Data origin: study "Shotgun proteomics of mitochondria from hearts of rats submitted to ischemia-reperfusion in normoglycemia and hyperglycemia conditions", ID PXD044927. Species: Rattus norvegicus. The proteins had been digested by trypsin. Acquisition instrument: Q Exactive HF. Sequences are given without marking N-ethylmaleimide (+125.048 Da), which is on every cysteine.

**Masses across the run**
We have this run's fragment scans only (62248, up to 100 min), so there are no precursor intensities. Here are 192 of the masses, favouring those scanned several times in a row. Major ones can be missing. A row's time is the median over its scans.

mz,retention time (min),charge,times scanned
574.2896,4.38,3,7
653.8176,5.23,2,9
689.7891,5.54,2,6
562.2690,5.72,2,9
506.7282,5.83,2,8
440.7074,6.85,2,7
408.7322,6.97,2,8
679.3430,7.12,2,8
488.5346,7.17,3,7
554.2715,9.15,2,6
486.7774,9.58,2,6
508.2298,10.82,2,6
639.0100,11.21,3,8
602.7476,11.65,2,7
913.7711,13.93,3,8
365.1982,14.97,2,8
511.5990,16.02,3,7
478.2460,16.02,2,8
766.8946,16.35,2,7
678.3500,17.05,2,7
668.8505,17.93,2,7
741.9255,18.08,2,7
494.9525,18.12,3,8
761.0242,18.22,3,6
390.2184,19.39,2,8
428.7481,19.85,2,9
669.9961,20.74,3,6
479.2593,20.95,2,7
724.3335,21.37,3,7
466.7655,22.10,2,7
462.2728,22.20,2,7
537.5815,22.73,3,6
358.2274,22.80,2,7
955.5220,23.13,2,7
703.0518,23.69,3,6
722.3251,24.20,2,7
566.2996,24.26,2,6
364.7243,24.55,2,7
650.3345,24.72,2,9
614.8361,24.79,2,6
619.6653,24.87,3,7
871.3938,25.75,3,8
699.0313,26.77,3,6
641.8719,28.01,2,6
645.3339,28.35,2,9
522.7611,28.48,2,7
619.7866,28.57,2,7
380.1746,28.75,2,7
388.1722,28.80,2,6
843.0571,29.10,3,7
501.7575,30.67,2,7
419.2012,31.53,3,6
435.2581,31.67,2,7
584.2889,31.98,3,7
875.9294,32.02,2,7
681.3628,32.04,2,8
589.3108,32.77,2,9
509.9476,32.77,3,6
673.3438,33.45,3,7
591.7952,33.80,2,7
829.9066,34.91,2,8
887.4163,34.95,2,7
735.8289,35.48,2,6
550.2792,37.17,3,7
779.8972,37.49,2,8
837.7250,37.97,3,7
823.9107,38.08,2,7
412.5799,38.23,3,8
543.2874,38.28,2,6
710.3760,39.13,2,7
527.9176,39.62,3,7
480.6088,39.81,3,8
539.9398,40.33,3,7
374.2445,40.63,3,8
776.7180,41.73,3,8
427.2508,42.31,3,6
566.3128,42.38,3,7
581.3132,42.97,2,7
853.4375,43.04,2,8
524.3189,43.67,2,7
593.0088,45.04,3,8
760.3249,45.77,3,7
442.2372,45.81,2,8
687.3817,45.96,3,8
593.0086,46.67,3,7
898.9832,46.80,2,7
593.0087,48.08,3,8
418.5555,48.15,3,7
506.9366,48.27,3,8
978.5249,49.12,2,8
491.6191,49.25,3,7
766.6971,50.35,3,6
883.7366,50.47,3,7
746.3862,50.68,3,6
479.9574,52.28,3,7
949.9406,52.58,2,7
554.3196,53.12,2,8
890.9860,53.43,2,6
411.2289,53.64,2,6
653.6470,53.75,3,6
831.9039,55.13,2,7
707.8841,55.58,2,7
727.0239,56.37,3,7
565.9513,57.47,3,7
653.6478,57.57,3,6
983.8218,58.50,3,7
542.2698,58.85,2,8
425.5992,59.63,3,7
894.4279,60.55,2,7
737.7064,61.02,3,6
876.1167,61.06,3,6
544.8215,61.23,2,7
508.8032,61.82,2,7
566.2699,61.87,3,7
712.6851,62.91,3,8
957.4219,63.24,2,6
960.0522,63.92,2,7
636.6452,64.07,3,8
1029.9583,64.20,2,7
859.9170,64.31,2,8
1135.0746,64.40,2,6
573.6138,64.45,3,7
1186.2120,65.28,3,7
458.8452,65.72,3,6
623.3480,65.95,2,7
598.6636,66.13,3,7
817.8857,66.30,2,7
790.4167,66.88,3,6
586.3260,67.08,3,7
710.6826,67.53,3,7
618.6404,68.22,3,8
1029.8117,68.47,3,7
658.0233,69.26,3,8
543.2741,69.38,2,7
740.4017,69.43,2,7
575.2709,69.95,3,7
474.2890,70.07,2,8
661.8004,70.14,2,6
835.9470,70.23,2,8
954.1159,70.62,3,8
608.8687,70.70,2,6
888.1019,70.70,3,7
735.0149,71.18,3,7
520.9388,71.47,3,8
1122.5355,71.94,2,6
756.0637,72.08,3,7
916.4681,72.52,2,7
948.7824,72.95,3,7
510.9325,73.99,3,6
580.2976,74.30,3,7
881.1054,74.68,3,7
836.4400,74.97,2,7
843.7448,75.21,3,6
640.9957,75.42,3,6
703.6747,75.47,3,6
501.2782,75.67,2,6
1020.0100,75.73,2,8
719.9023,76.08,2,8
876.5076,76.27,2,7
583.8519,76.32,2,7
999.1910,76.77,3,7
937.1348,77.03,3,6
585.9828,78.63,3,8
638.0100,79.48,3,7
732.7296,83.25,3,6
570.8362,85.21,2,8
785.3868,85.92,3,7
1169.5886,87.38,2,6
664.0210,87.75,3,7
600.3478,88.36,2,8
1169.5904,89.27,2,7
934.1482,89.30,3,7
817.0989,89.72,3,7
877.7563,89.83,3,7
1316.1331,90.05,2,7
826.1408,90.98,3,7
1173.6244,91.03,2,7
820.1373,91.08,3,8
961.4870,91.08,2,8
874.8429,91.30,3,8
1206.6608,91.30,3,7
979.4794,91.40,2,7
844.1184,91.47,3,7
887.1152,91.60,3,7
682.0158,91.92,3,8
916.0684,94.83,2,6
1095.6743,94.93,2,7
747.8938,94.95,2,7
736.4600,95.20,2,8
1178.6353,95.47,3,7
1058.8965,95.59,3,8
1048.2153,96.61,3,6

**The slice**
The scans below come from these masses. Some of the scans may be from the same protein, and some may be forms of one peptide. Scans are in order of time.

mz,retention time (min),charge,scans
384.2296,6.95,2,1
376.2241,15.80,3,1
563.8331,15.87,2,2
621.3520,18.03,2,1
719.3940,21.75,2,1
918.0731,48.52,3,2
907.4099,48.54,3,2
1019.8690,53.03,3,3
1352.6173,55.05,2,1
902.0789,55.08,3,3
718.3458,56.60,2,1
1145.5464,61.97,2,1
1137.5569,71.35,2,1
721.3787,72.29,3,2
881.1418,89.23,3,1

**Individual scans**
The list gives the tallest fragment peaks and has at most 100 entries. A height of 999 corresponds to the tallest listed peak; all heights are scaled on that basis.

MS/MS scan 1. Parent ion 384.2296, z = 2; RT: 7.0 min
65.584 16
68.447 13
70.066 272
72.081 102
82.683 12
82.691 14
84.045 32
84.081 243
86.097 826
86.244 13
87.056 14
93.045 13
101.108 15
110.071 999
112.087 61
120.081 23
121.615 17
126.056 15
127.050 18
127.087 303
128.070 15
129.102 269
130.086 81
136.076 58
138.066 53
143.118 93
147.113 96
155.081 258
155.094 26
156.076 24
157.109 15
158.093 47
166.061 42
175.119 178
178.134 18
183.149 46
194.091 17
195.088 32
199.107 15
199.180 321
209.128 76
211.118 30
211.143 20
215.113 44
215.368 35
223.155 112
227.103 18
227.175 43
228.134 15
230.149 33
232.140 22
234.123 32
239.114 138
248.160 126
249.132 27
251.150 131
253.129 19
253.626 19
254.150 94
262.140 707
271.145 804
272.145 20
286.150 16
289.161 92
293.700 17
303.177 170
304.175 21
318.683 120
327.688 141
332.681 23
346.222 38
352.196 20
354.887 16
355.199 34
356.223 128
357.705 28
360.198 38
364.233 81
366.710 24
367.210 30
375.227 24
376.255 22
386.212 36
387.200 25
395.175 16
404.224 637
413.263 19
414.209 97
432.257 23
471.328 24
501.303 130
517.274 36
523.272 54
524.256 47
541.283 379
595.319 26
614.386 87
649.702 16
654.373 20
What each peak is: 175.119 y1, 232.140 y2, 303.177 y3, 404.224 y4, 541.283 y5, 271.145 y5^2, 654.373 y6, 327.688 y6^2, 227.175 b2, 364.233 b3, 157.109 y1-H2O, 158.093 y1-NH3, 215.113 y2-NH3, 286.150 y3-NH3, 386.212 y4-H2O, 387.200 y4-NH3, 523.272 y5-H2O, 524.256 y5-NH3, 262.140 y5-H2O^2, 318.683 y6-H2O^2, 346.222 b3-H2O, 199.180 a2, 375.227 precursor-H2O^2, 211.118 HT-CO internal, 223.155 LH-CO internal, 239.114 HT internal, 251.150 LH internal, 352.196 LHT internal, 86.097 L/I immonium, 110.071 H immonium, 112.087 R-NH3 immonium
Ranked matches:
1. LLHTAGR | 0.98

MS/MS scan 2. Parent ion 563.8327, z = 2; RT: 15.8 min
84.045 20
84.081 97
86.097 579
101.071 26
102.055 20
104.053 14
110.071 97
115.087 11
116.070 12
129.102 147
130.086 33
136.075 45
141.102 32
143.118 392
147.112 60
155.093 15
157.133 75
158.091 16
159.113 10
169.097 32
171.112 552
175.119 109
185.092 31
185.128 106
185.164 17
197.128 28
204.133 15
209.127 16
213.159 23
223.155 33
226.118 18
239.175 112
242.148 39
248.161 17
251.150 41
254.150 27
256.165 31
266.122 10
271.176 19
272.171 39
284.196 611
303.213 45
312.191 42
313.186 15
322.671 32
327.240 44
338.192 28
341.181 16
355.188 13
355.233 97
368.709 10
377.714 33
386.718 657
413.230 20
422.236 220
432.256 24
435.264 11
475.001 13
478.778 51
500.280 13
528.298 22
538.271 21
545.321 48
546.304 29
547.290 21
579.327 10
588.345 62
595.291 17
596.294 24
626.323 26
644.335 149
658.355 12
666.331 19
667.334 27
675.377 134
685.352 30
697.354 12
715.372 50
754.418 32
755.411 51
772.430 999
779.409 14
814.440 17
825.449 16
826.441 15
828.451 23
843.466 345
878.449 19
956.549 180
What each peak is: 147.112 y1, 303.213 y2, 432.256 y3, 588.345 y5, 675.377 y6, 338.192 y6^2, 772.430 y7, 386.718 y7^2, 843.466 y8, 422.236 y8^2, 956.549 y9, 478.778 y9^2, 171.112 b2, 284.196 b3, 355.233 b4, 129.102 y1-H2O, 130.086 y1-NH3, 658.355 y6-NH3, 754.418 y7-H2O, 377.714 y7-H2O^2, 825.449 y8-H2O, 826.441 y8-NH3, 413.230 y8-H2O^2, 143.118 a2, 327.240 a4, 141.102 AP-CO internal, 157.133 IA-CO internal, 169.097 AP internal, 185.092 PS internal, 185.128 IA internal, 185.164 VI-CO internal, 213.159 VI internal, 341.181 PSGV internal, 626.323 PSGVER internal, 84.045 E-H2O immonium, 84.081 K-NH3 immonium, 86.097 L/I immonium, 102.055 E immonium
Ranked matches:
1. AVIAPSGVERK | 0.99
Likely interfering peptide: KHQALQAEIAGHEPR (3+), giving 175.119 y1, 272.171 y2, 538.271 y4, 595.291 y5, 666.331 y6, 779.409 y7

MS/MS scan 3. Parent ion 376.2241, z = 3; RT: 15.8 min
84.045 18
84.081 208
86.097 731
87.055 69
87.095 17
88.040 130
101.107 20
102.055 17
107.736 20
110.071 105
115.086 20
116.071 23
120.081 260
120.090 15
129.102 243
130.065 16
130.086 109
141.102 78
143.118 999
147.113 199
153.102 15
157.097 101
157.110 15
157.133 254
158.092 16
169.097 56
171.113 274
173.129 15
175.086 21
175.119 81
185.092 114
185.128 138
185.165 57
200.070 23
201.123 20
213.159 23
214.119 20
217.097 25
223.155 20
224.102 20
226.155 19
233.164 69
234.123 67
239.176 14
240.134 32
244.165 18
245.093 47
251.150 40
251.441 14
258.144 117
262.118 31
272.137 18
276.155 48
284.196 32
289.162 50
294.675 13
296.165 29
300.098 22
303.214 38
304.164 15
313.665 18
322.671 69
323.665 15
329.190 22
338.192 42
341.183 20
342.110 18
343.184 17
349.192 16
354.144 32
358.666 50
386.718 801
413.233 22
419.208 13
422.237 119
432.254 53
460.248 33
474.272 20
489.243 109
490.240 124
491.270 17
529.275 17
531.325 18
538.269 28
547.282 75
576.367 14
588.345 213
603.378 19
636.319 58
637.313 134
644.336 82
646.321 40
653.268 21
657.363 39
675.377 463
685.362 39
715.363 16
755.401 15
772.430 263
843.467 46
Same neutral mass as scan 2, at another charge and at about the same time. The peaks in common include scan 2's y3, y5, y6, y6^2, y7, y7^2, y8 and y8^2.
What each peak is: 147.113 y1, 303.214 y2, 432.254 y3, 531.325 y4, 588.345 y5, 294.675 y5^2, 675.377 y6, 338.192 y6^2, 772.430 y7, 386.718 y7^2, 843.467 y8, 422.237 y8^2, 171.113 b2, 284.196 b3, 129.102 y1-H2O, 130.086 y1-NH3, 657.363 y6-H2O, 329.190 y6-H2O^2, 755.401 y7-NH3, 413.233 y8-H2O^2, 153.102 b2-H2O, 143.118 a2, 141.102 AP-CO internal, 157.097 GV internal, 157.133 IA-CO internal, 169.097 AP internal, 185.092 PS internal, 185.128 IA internal, 185.165 VI-CO internal, 213.159 VI internal, 341.183 PSGV internal, 84.045 E-H2O immonium, 84.081 K-NH3 immonium, 86.097 L/I immonium, 101.107 K immonium, 102.055 E immonium
Ranked matches:
1. AVIAPSGVERK | 0.99

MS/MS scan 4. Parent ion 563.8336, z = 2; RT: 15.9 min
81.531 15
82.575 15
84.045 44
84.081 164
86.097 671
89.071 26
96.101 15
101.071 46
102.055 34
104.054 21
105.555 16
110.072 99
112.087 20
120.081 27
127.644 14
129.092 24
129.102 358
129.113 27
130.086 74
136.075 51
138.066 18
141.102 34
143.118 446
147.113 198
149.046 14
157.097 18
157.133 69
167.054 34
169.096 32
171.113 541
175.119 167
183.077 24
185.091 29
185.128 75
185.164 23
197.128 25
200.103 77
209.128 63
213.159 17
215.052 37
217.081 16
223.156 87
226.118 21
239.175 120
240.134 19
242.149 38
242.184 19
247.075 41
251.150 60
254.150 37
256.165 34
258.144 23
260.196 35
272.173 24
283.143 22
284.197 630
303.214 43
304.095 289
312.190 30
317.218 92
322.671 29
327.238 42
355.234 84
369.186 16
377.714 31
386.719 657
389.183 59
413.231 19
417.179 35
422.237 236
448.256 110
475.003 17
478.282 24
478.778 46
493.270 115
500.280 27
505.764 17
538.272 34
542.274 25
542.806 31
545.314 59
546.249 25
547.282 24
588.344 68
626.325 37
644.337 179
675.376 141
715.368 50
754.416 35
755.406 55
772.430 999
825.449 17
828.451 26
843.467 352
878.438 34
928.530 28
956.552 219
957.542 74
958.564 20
Same precursor as scan 2 and at about the same time. Recurring here: scan 2's y5, y6, y7, y7^2, y8, y8^2, y9 and y9^2.
What each peak is: 147.113 y1, 303.214 y2, 588.344 y5, 675.376 y6, 772.430 y7, 386.719 y7^2, 843.467 y8, 422.237 y8^2, 956.552 y9, 478.778 y9^2, 171.113 b2, 284.197 b3, 355.234 b4, 129.102 y1-H2O, 130.086 y1-NH3, 754.416 y7-H2O, 755.406 y7-NH3, 377.714 y7-H2O^2, 825.449 y8-H2O, 413.231 y8-H2O^2, 143.118 a2, 327.238 a4, 141.102 AP-CO internal, 157.097 GV internal, 157.133 IA-CO internal, 169.096 AP internal, 185.091 PS internal, 185.128 IA internal, 185.164 VI-CO internal, 213.159 VI internal, 626.325 PSGVER internal, 84.045 E-H2O immonium, 84.081 K-NH3 immonium, 86.097 L/I immonium, 102.055 E immonium, 112.087 R-NH3 immonium, 129.113 R immonium
Ranked matches:
1. AVIAPSGVERK | 0.99

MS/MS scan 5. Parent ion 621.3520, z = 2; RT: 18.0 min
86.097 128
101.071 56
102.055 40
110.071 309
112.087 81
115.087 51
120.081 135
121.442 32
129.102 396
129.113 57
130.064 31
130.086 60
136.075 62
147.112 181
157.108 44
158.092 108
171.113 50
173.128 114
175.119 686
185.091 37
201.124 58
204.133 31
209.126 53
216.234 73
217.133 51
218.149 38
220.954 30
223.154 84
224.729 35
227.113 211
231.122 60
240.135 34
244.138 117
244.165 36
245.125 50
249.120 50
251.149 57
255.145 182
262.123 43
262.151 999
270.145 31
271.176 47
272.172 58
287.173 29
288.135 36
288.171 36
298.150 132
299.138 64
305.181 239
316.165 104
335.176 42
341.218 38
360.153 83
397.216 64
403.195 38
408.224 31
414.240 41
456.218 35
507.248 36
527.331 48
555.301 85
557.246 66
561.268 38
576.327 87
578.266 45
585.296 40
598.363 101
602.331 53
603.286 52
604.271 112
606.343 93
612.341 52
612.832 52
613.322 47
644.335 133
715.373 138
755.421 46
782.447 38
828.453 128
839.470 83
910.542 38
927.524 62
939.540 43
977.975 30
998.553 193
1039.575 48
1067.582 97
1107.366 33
What each peak is: 175.119 y1, 644.335 y6, 715.373 y7, 828.453 y8, 927.524 y9, 998.553 y10, 244.138 b2, 414.240 b4, 527.331 b5, 598.363 b6, 782.447 b8, 839.470 b9, 1067.582 b11, 157.108 y1-H2O, 158.092 y1-NH3, 227.113 b2-NH3, 298.150 b3-NH3, 397.216 b4-NH3, 612.341 precursor-H2O^2, 612.832 precursor-NH3^2, 86.097 L/I immonium, 102.055 E immonium, 112.087 R-NH3 immonium, 129.113 R immonium
Ranked matches:
1. SRAVIAPSGVER | 0.99

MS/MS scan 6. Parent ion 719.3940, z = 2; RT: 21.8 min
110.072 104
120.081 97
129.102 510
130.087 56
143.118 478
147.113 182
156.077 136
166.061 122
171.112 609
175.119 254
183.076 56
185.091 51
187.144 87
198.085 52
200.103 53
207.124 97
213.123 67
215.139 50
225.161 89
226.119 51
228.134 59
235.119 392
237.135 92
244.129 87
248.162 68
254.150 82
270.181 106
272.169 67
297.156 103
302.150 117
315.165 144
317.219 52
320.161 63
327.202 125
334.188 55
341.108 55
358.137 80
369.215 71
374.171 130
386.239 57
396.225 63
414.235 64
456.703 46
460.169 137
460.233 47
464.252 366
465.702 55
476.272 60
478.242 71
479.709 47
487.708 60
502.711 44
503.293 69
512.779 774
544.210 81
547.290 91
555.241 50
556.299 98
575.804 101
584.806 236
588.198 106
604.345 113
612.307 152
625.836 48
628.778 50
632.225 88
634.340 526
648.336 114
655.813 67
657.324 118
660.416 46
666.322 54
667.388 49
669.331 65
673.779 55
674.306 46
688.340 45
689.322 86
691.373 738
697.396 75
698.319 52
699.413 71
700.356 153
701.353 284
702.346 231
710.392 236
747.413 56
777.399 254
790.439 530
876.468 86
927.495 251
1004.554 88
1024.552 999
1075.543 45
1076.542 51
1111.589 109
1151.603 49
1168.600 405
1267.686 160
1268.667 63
What each peak is: 175.119 y1, 503.293 y5, 604.345 y6, 691.373 y7, 790.439 y8, 927.495 y9, 464.252 y9^2, 1024.552 y10, 512.779 y10^2, 1111.589 y11, 556.299 y11^2, 1168.600 y12, 584.806 y12^2, 1267.686 y13, 634.340 y13^2, 171.112 b2, 270.181 b3, 327.202 b4, 414.235 b5, 747.413 b8, 547.290 b12^2, 575.804 y12-H2O^2, 396.225 b5-H2O, 1075.543 b12-H2O, 143.118 a2, 386.239 a5, 710.392 precursor-H2O^2, 185.091 SP internal, 207.124 PH-CO internal, 226.119 VGS-H2O internal, 235.119 PH internal, 237.135 HV internal, 244.129 VGS internal, 334.188 PHV internal, 110.072 H immonium, 1076.542 b12-H2O isotope
Ranked matches:
1. AVVGSPHVSTASAVR | 0.99

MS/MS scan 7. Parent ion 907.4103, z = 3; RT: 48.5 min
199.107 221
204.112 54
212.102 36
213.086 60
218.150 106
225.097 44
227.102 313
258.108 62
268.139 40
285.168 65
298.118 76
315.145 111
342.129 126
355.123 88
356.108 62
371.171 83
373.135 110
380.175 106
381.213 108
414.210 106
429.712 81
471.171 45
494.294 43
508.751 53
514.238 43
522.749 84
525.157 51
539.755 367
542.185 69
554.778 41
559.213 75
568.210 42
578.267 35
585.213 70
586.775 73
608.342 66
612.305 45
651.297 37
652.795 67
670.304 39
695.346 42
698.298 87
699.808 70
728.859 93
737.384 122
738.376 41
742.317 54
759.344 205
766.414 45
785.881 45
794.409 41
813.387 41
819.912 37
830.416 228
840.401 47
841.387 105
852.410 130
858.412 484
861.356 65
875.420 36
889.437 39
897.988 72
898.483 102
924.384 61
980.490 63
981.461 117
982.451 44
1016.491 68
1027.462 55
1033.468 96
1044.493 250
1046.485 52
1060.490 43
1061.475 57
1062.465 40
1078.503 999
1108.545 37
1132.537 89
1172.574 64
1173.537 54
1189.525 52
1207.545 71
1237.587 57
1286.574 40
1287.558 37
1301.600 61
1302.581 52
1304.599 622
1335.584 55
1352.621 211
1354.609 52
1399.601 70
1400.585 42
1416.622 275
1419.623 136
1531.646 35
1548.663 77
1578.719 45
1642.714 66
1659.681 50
What each peak is: 218.150 y2, 381.213 y3, 494.294 y4, 608.342 y5, 737.384 y6, 852.410 y7, 981.461 y8, 1078.503 y9, 539.755 y9^2, 1207.545 y10, 1304.599 y11, 652.795 y11^2, 1419.623 y12, 1548.663 y13, 285.168 b2, 414.210 b3, 612.305 b5, 759.344 b6, 380.175 b6^2, 858.412 b7, 429.712 b7^2, 1044.493 b8, 522.749 b8^2, 586.775 b9^2, 1301.600 b10, 651.297 b10^2, 1416.622 b11, 1642.714 b13, 1287.558 b21^2, 1060.490 y9-H2O, 1061.475 y9-NH3, 1189.525 y10-H2O, 1286.574 y11-H2O, 1531.646 y13-NH3, 1659.681 y14-NH3, 268.139 b2-NH3, 695.346 b6-CH4SO, 742.317 b6-NH3, 371.171 b6-H2O^2, 840.401 b7-H2O, 841.387 b7-NH3, 980.490 b8-CH4SO, 1027.462 b8-NH3, 514.238 b8-NH3^2, 1108.545 b9-CH4SO, 578.267 b9-NH3^2, 1237.587 b10-CH4SO, 1352.621 b11-CH4SO, 1399.601 b11-NH3, 699.808 b11-H2O^2, 1578.719 b13-CH4SO, 830.416 a7, 1016.491 a8, 199.107 PT internal, 213.086 DP internal, 227.102 EP internal, 258.108 QE internal, 315.145 WQ internal, 342.129 EDP internal, 355.123 QED-H2O internal, 373.135 QED internal, 471.171 EDPE internal, 559.213 WQED internal, 585.213 PEDEN internal, 698.298 PEDENL internal
Ranked matches:
1. QREPTM(ox)VWQEDPEPEDENLYAK | 0.99

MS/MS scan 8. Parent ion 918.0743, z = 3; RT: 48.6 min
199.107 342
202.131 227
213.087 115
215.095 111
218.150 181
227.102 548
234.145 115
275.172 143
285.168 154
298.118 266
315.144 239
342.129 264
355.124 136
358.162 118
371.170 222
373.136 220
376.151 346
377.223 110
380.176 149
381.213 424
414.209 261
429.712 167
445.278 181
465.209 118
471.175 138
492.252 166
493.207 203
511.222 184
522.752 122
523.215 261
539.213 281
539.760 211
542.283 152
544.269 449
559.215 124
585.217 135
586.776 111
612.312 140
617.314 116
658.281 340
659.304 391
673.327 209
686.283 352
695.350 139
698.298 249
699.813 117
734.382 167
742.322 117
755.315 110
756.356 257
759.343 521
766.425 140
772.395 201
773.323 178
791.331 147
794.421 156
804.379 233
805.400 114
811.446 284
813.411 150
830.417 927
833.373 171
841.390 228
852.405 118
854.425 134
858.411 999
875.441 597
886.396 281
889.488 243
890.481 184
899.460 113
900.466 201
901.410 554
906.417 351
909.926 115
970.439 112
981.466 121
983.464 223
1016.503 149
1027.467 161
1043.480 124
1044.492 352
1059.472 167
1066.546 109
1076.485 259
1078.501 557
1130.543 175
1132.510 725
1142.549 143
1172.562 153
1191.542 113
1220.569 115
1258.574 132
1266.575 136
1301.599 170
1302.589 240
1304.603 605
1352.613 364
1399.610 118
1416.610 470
What each peak is: none
Ranked matches: no reliable match

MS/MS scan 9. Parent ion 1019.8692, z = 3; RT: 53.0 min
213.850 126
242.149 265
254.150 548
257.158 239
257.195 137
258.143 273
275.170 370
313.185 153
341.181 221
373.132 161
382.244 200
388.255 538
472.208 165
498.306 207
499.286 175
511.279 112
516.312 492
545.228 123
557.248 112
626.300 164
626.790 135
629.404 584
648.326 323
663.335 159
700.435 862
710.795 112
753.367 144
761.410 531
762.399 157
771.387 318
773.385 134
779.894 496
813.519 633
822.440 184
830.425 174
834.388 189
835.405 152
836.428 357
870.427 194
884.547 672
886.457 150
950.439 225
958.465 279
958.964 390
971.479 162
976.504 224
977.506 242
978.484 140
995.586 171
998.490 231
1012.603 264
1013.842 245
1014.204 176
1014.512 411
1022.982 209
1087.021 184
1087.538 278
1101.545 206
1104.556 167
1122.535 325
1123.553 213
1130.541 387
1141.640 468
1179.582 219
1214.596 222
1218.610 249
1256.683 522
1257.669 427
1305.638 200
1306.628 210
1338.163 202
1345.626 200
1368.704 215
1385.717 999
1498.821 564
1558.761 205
What each peak is: none
Ranked matches: none found

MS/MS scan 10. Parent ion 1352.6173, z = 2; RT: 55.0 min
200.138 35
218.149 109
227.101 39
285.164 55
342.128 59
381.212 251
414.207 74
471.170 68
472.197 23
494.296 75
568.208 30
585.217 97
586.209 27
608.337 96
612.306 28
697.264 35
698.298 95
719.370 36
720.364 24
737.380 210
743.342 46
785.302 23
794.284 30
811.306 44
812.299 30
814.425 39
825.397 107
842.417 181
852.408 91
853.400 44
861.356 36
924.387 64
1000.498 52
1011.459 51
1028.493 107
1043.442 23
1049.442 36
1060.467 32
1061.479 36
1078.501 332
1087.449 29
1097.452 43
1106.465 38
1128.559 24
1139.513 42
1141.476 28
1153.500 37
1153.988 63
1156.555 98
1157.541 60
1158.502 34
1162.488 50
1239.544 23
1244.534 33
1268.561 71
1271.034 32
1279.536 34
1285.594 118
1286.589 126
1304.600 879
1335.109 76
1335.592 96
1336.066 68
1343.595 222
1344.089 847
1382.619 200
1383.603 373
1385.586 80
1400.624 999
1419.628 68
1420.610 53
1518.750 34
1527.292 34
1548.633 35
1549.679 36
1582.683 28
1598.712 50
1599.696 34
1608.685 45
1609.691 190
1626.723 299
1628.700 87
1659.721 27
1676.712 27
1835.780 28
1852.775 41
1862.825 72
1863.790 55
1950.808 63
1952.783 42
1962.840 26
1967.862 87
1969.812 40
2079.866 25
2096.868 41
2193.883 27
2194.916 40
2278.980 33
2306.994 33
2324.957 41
Compared with scan 7, this peptide measures about 15.99 Da lighter. Shared peaks include that scan's y3, y4, y5, y6, y7, y9, y11 and y12. Moved by the same mass: that scan's b6 to 743.342, b7 to 842.417, b8 to 1028.493, b10 to 1285.594, b11 to 1400.624.
What each peak is: 218.149 y2, 381.212 y3, 494.296 y4, 608.337 y5, 737.380 y6, 852.408 y7, 1078.501 y9, 1304.600 y11, 1419.628 y12, 1676.712 y14, 1862.825 y15, 285.164 b2, 414.207 b3, 612.306 b5, 743.342 b6, 842.417 b7, 1028.493 b8, 1156.555 b9, 1285.594 b10, 1400.624 b11, 1626.723 b13, 1967.862 b16, 2096.868 b17, 200.138 y2-H2O, 719.370 y6-H2O, 720.364 y6-NH3, 1061.479 y9-NH3, 1286.589 y11-H2O, 825.397 b7-NH3, 1011.459 b8-NH3, 1139.513 b9-NH3, 1268.561 b10-NH3, 1382.619 b11-H2O, 1383.603 b11-NH3, 1608.685 b13-H2O, 1609.691 b13-NH3, 1835.780 b15-NH3, 1950.808 b16-NH3, 2079.866 b17-NH3, 2193.883 b18-NH3, 1097.452 b18-NH3^2, 2306.994 b19-NH3, 1153.500 b19-H2O^2, 1153.988 b19-NH3^2, 1271.034 b21-NH3^2, 814.425 a7, 1000.498 a8, 1128.559 a9, 1598.712 a13, 1343.595 precursor-H2O^2, 1344.089 precursor-NH3^2, 227.101 EP internal, 342.128 EDP internal, 471.170 EDPE internal, 585.217 PEDEN internal, 697.264 PEPEDE internal, 698.298 PEDENL internal
Ranked matches:
1. QREPTMVWQEDPEPEDENLYAK | 0.99

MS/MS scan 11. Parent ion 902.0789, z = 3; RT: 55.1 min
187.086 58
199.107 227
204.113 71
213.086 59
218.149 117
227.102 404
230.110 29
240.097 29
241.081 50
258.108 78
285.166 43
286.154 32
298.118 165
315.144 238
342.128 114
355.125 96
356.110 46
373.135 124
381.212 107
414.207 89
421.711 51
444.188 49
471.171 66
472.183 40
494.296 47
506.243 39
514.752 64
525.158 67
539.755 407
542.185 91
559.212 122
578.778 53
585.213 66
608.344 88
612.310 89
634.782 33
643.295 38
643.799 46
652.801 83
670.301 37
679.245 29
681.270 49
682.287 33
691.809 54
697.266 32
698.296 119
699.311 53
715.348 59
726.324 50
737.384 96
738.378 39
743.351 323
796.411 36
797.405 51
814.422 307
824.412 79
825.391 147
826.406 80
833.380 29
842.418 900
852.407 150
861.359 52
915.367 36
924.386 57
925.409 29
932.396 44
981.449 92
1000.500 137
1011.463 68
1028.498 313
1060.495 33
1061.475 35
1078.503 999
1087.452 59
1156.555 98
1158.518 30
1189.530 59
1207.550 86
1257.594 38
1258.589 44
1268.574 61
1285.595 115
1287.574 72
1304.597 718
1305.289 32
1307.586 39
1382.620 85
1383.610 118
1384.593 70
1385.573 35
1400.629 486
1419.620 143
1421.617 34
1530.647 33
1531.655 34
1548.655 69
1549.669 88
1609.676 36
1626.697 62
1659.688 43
The same neutral mass as scan 10, in a different charge state and at about the same time. The peaks in common include that scan's y3, y4, y5, y6, y7, y9, y11 and y12.
What each peak is: 218.149 y2, 381.212 y3, 494.296 y4, 608.344 y5, 737.384 y6, 852.407 y7, 981.449 y8, 1078.503 y9, 539.755 y9^2, 1207.550 y10, 1304.597 y11, 652.801 y11^2, 1419.620 y12, 1548.655 y13, 285.166 b2, 414.207 b3, 612.310 b5, 743.351 b6, 842.418 b7, 421.711 b7^2, 1028.498 b8, 514.752 b8^2, 1156.555 b9, 578.778 b9^2, 1285.595 b10, 643.295 b10^2, 1400.629 b11, 1626.697 b13, 1060.495 y9-H2O, 1061.475 y9-NH3, 1189.530 y10-H2O, 1287.574 y11-NH3, 643.799 y11-H2O^2, 1530.647 y13-H2O, 1531.655 y13-NH3, 1659.688 y14-NH3, 726.324 b6-NH3, 824.412 b7-H2O, 825.391 b7-NH3, 1011.463 b8-NH3, 506.243 b8-NH3^2, 1268.574 b10-NH3, 634.782 b10-NH3^2, 1382.620 b11-H2O, 1383.610 b11-NH3, 691.809 b11-H2O^2, 1609.676 b13-NH3, 715.348 a6, 814.422 a7, 1000.500 a8, 1257.594 a10, 199.107 PT internal, 213.086 DP internal, 227.102 EP internal, 230.110 QE-CO internal, 240.097 QE-H2O internal, 258.108 QE internal, 286.154 VW internal, 315.144 WQ internal, 342.128 EDP internal, 355.125 QED-H2O internal, 373.135 QED internal, 444.188 WQE internal, 471.171 EDPE internal, 559.212 WQED internal, 585.213 PEDEN internal, 697.266 PEPEDE internal, 698.296 PEDENL internal, 1258.589 a10 isotope, 1549.669 y13 isotope
Ranked matches:
1. QREPTMVWQEDPEPEDENLYAK | 0.99

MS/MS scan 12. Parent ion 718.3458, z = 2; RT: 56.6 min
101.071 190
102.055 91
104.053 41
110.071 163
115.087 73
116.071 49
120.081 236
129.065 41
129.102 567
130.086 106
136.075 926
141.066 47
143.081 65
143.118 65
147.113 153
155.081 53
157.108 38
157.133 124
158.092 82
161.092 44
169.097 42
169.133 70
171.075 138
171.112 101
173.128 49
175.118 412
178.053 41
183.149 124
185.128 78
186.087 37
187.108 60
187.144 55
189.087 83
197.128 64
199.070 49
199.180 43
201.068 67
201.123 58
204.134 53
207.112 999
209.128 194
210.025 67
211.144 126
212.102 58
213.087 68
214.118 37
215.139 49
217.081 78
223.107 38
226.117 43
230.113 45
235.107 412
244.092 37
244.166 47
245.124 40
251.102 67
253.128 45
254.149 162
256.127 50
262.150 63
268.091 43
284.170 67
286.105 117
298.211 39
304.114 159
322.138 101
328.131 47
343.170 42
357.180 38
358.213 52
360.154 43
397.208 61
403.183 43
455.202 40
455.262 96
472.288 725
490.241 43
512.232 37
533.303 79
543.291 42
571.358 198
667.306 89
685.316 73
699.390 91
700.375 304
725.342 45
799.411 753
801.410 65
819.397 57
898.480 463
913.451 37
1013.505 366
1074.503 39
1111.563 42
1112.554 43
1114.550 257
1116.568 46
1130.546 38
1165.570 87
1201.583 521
What each peak is: 175.118 y1, 262.150 y2, 472.288 y4, 571.358 y5, 799.411 y6, 898.480 y7, 1013.505 y8, 1114.550 y9, 1201.583 y10, 235.107 b2, 322.138 b3, 157.108 y1-H2O, 158.092 y1-NH3, 245.124 y2-NH3, 455.262 y4-NH3, 207.112 a2, 161.092 ST-CO internal, 169.133 VP-CO internal, 171.075 ST-H2O internal, 173.128 IS-CO internal, 183.149 PI-CO internal, 189.087 ST internal, 197.128 VP internal, 199.070 TD-H2O internal, 201.123 IS internal, 211.144 PI internal, 217.081 TD internal, 223.107 YS-CO internal, 251.102 YS internal, 286.105 STD-H2O internal, 304.114 STD internal, 328.131 VC internal, 403.183 STDV internal, 136.075 Y immonium
Ranked matches:
1. AYSTDVCVPISR | 0.99

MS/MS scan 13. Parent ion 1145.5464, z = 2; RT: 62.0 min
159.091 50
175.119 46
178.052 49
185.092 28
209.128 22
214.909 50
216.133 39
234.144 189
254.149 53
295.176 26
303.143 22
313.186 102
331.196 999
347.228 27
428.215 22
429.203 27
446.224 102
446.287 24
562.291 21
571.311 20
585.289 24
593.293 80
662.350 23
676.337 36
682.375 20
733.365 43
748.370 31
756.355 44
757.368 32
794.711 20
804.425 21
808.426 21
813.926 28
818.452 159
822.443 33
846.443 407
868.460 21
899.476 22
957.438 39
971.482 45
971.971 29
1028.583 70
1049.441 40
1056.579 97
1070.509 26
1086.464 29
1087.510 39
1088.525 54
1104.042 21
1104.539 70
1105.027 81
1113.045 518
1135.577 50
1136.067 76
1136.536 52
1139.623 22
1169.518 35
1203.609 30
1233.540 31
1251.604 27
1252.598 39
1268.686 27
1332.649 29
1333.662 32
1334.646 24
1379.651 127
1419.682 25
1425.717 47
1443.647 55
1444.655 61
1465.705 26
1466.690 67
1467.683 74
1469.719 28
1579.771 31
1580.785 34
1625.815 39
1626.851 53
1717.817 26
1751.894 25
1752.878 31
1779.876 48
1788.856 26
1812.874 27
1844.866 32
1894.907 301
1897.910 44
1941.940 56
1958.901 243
What each peak is: 234.144 y2, 331.196 y3, 446.224 y4, 593.293 y5, 756.355 y6, 957.438 y8, 1086.464 y9, 1443.647 y12, 562.291 b4, 676.337 b5, 733.365 b6, 846.443 b7, 1056.579 b9, 1203.609 b10, 1332.649 b11, 1419.682 b12, 1958.901 b16, 216.133 y2-H2O, 313.186 y3-H2O, 428.215 y4-H2O, 429.203 y4-NH3, 1379.651 y12-CH4SO, 303.143 b2-NH3, 1139.623 b10-CH4SO, 818.452 a7, 1028.583 a9, 1113.045 precursor-CH4SO^2, 1136.536 precursor-NH3^2, 185.092 PS internal, 1333.662 b11 isotope, 1444.655 y12 isotope
Ranked matches:
1. YRELNGLPIM(ox)ESNYFDPSK with an M+1 precursor | 0.99

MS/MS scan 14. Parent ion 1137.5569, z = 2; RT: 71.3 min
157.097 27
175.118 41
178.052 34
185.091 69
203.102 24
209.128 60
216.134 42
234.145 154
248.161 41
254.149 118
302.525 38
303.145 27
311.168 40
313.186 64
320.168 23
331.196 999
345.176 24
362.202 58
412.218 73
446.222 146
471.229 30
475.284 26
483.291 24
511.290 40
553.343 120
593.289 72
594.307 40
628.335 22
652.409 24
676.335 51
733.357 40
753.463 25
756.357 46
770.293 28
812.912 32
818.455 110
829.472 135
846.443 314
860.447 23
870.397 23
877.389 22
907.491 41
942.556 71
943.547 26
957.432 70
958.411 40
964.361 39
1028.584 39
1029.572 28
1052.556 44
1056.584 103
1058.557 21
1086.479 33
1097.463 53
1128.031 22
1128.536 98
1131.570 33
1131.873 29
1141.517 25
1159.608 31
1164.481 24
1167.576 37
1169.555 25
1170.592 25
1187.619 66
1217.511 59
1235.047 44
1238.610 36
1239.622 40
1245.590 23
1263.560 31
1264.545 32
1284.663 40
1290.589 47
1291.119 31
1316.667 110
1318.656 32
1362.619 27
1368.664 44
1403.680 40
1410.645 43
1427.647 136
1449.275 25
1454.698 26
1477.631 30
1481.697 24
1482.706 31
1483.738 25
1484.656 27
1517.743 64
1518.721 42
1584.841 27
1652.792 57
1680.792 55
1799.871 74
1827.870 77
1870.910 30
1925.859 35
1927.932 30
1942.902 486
What each peak is: 234.145 y2, 331.196 y3, 446.222 y4, 593.289 y5, 756.357 y6, 870.397 y7, 957.432 y8, 1086.479 y9, 1217.511 y10, 1427.647 y12, 320.168 b2, 676.335 b5, 733.357 b6, 846.443 b7, 1056.584 b9, 1187.619 b10, 594.307 b10^2, 1316.667 b11, 1403.680 b12, 1517.743 b13, 1680.792 b14, 1827.870 b15, 1942.902 b16, 216.134 y2-H2O, 313.186 y3-H2O, 1410.645 y12-NH3, 303.145 b2-NH3, 1170.592 b10-NH3, 1925.859 b16-NH3, 818.455 a7, 1028.584 a9, 1799.871 a15, 1128.031 precursor-H2O^2, 1128.536 precursor-NH3^2, 157.097 PS-CO internal, 185.091 PS internal, 471.229 PIME internal
Ranked matches:
1. YRELNGLPIMESNYFDPSK with an M+1 precursor | 0.99

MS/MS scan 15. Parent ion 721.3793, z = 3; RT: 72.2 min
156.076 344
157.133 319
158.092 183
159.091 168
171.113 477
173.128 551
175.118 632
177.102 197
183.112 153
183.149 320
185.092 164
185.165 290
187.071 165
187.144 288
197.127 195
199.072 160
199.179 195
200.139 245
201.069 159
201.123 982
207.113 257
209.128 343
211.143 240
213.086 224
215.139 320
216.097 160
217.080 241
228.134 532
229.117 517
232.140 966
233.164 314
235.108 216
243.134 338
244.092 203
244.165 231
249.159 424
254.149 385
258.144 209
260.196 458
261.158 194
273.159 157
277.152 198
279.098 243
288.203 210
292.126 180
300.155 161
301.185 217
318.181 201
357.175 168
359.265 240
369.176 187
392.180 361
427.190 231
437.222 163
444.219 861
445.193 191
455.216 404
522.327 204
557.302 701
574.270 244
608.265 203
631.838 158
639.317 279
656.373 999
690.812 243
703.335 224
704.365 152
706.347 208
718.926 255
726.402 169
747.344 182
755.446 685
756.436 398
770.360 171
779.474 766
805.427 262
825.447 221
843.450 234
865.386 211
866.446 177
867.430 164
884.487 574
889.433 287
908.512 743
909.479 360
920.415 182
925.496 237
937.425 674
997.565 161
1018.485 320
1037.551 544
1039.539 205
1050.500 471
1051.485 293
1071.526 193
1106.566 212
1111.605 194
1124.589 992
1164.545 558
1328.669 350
What each peak is: 175.118 y1, 232.140 y2, 444.219 y4, 557.302 y5, 656.373 y6, 755.446 y7, 884.487 y8, 997.565 y9, 1111.605 y10, 937.425 b8, 1050.500 b9, 1164.545 b10, 639.317 b11^2, 158.092 y1-NH3, 427.190 y4-NH3, 357.175 NLE internal
Ranked matches:
1. YGTMRDNVINLEVVLPDGR with an M+1 precursor | 0.99

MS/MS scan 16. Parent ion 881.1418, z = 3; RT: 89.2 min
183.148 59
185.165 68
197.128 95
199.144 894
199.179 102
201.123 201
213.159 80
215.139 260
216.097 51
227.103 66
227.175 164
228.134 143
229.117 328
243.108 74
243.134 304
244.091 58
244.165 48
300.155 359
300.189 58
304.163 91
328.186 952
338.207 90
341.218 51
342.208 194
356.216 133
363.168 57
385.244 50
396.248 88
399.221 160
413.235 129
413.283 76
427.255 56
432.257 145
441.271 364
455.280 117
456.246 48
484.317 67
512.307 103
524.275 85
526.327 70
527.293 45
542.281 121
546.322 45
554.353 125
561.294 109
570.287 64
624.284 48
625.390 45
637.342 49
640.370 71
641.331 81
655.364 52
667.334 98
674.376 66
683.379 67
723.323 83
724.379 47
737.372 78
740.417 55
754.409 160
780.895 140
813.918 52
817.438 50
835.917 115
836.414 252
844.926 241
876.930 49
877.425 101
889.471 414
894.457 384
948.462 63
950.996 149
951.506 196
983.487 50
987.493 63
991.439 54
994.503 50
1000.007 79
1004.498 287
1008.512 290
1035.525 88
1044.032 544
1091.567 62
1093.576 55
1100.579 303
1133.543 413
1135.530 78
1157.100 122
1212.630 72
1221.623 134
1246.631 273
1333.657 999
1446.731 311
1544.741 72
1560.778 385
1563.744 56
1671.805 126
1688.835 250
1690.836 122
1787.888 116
What each peak is: none
Ranked matches: unassigned
Seems to contain ions of: VVELLADIVQNISLEDSQIEKER (3+), giving 199.144 b2, 304.163 y2, 328.186 b3, 432.257 y3, 441.271 b4, 554.353 b5, 625.390 b6, 740.417 b7, 889.471 y7, 1004.498 y8, 1133.543 y9, 1246.631 y10, 1333.657 y11, 1560.778 y13, 1688.835 y14

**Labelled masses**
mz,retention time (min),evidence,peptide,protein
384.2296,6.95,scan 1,LLHTAGR,Ldhd
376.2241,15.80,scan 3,AVIAPSGVERK,Ndufb11
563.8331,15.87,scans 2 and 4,AVIAPSGVERK,Ndufb11
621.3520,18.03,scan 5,SRAVIAPSGVER,Ndufb11
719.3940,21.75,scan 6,AVVGSPHVSTASAVR,Ldhd
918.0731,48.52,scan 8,no label,-
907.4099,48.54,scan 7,QREPTM(ox)VWQEDPEPEDENLYAK,Ndufb11
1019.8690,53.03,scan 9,no label,-
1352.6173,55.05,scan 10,QREPTMVWQEDPEPEDENLYAK,Ndufb11
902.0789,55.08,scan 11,QREPTMVWQEDPEPEDENLYAK,Ndufb11
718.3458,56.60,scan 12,AYSTDVCVPISR,Ldhd
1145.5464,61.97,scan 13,YRELNGLPIM(ox)ESNYFDPSK with an M+1 precursor,Ndufb11
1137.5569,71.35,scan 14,YRELNGLPIMESNYFDPSK with an M+1 precursor,Ndufb11
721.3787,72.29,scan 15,YGTMRDNVINLEVVLPDGR with an M+1 precursor,Ldhd
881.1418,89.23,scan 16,no label,-

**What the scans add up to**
- Scans 1, 6, 12 and 15: 4 peptides of D-lactate dehydrogenase (cytochrome) (Ldhd, A0ABK0LS46). These scans cover residues 53-67, 196-221 and 379-390 of its 500 residues.
- Scans 2, 3, 4, 5, 7, 10, 11, 13 and 14: 4 peptides of NADH dehydrogenase [ubiquinone] 1 beta subcomplex subunit 11, mitochondrial (Ndufb11, A6JZT7). These scans cover residues 32-44, 46-67 and 126-144 of its 151 residues.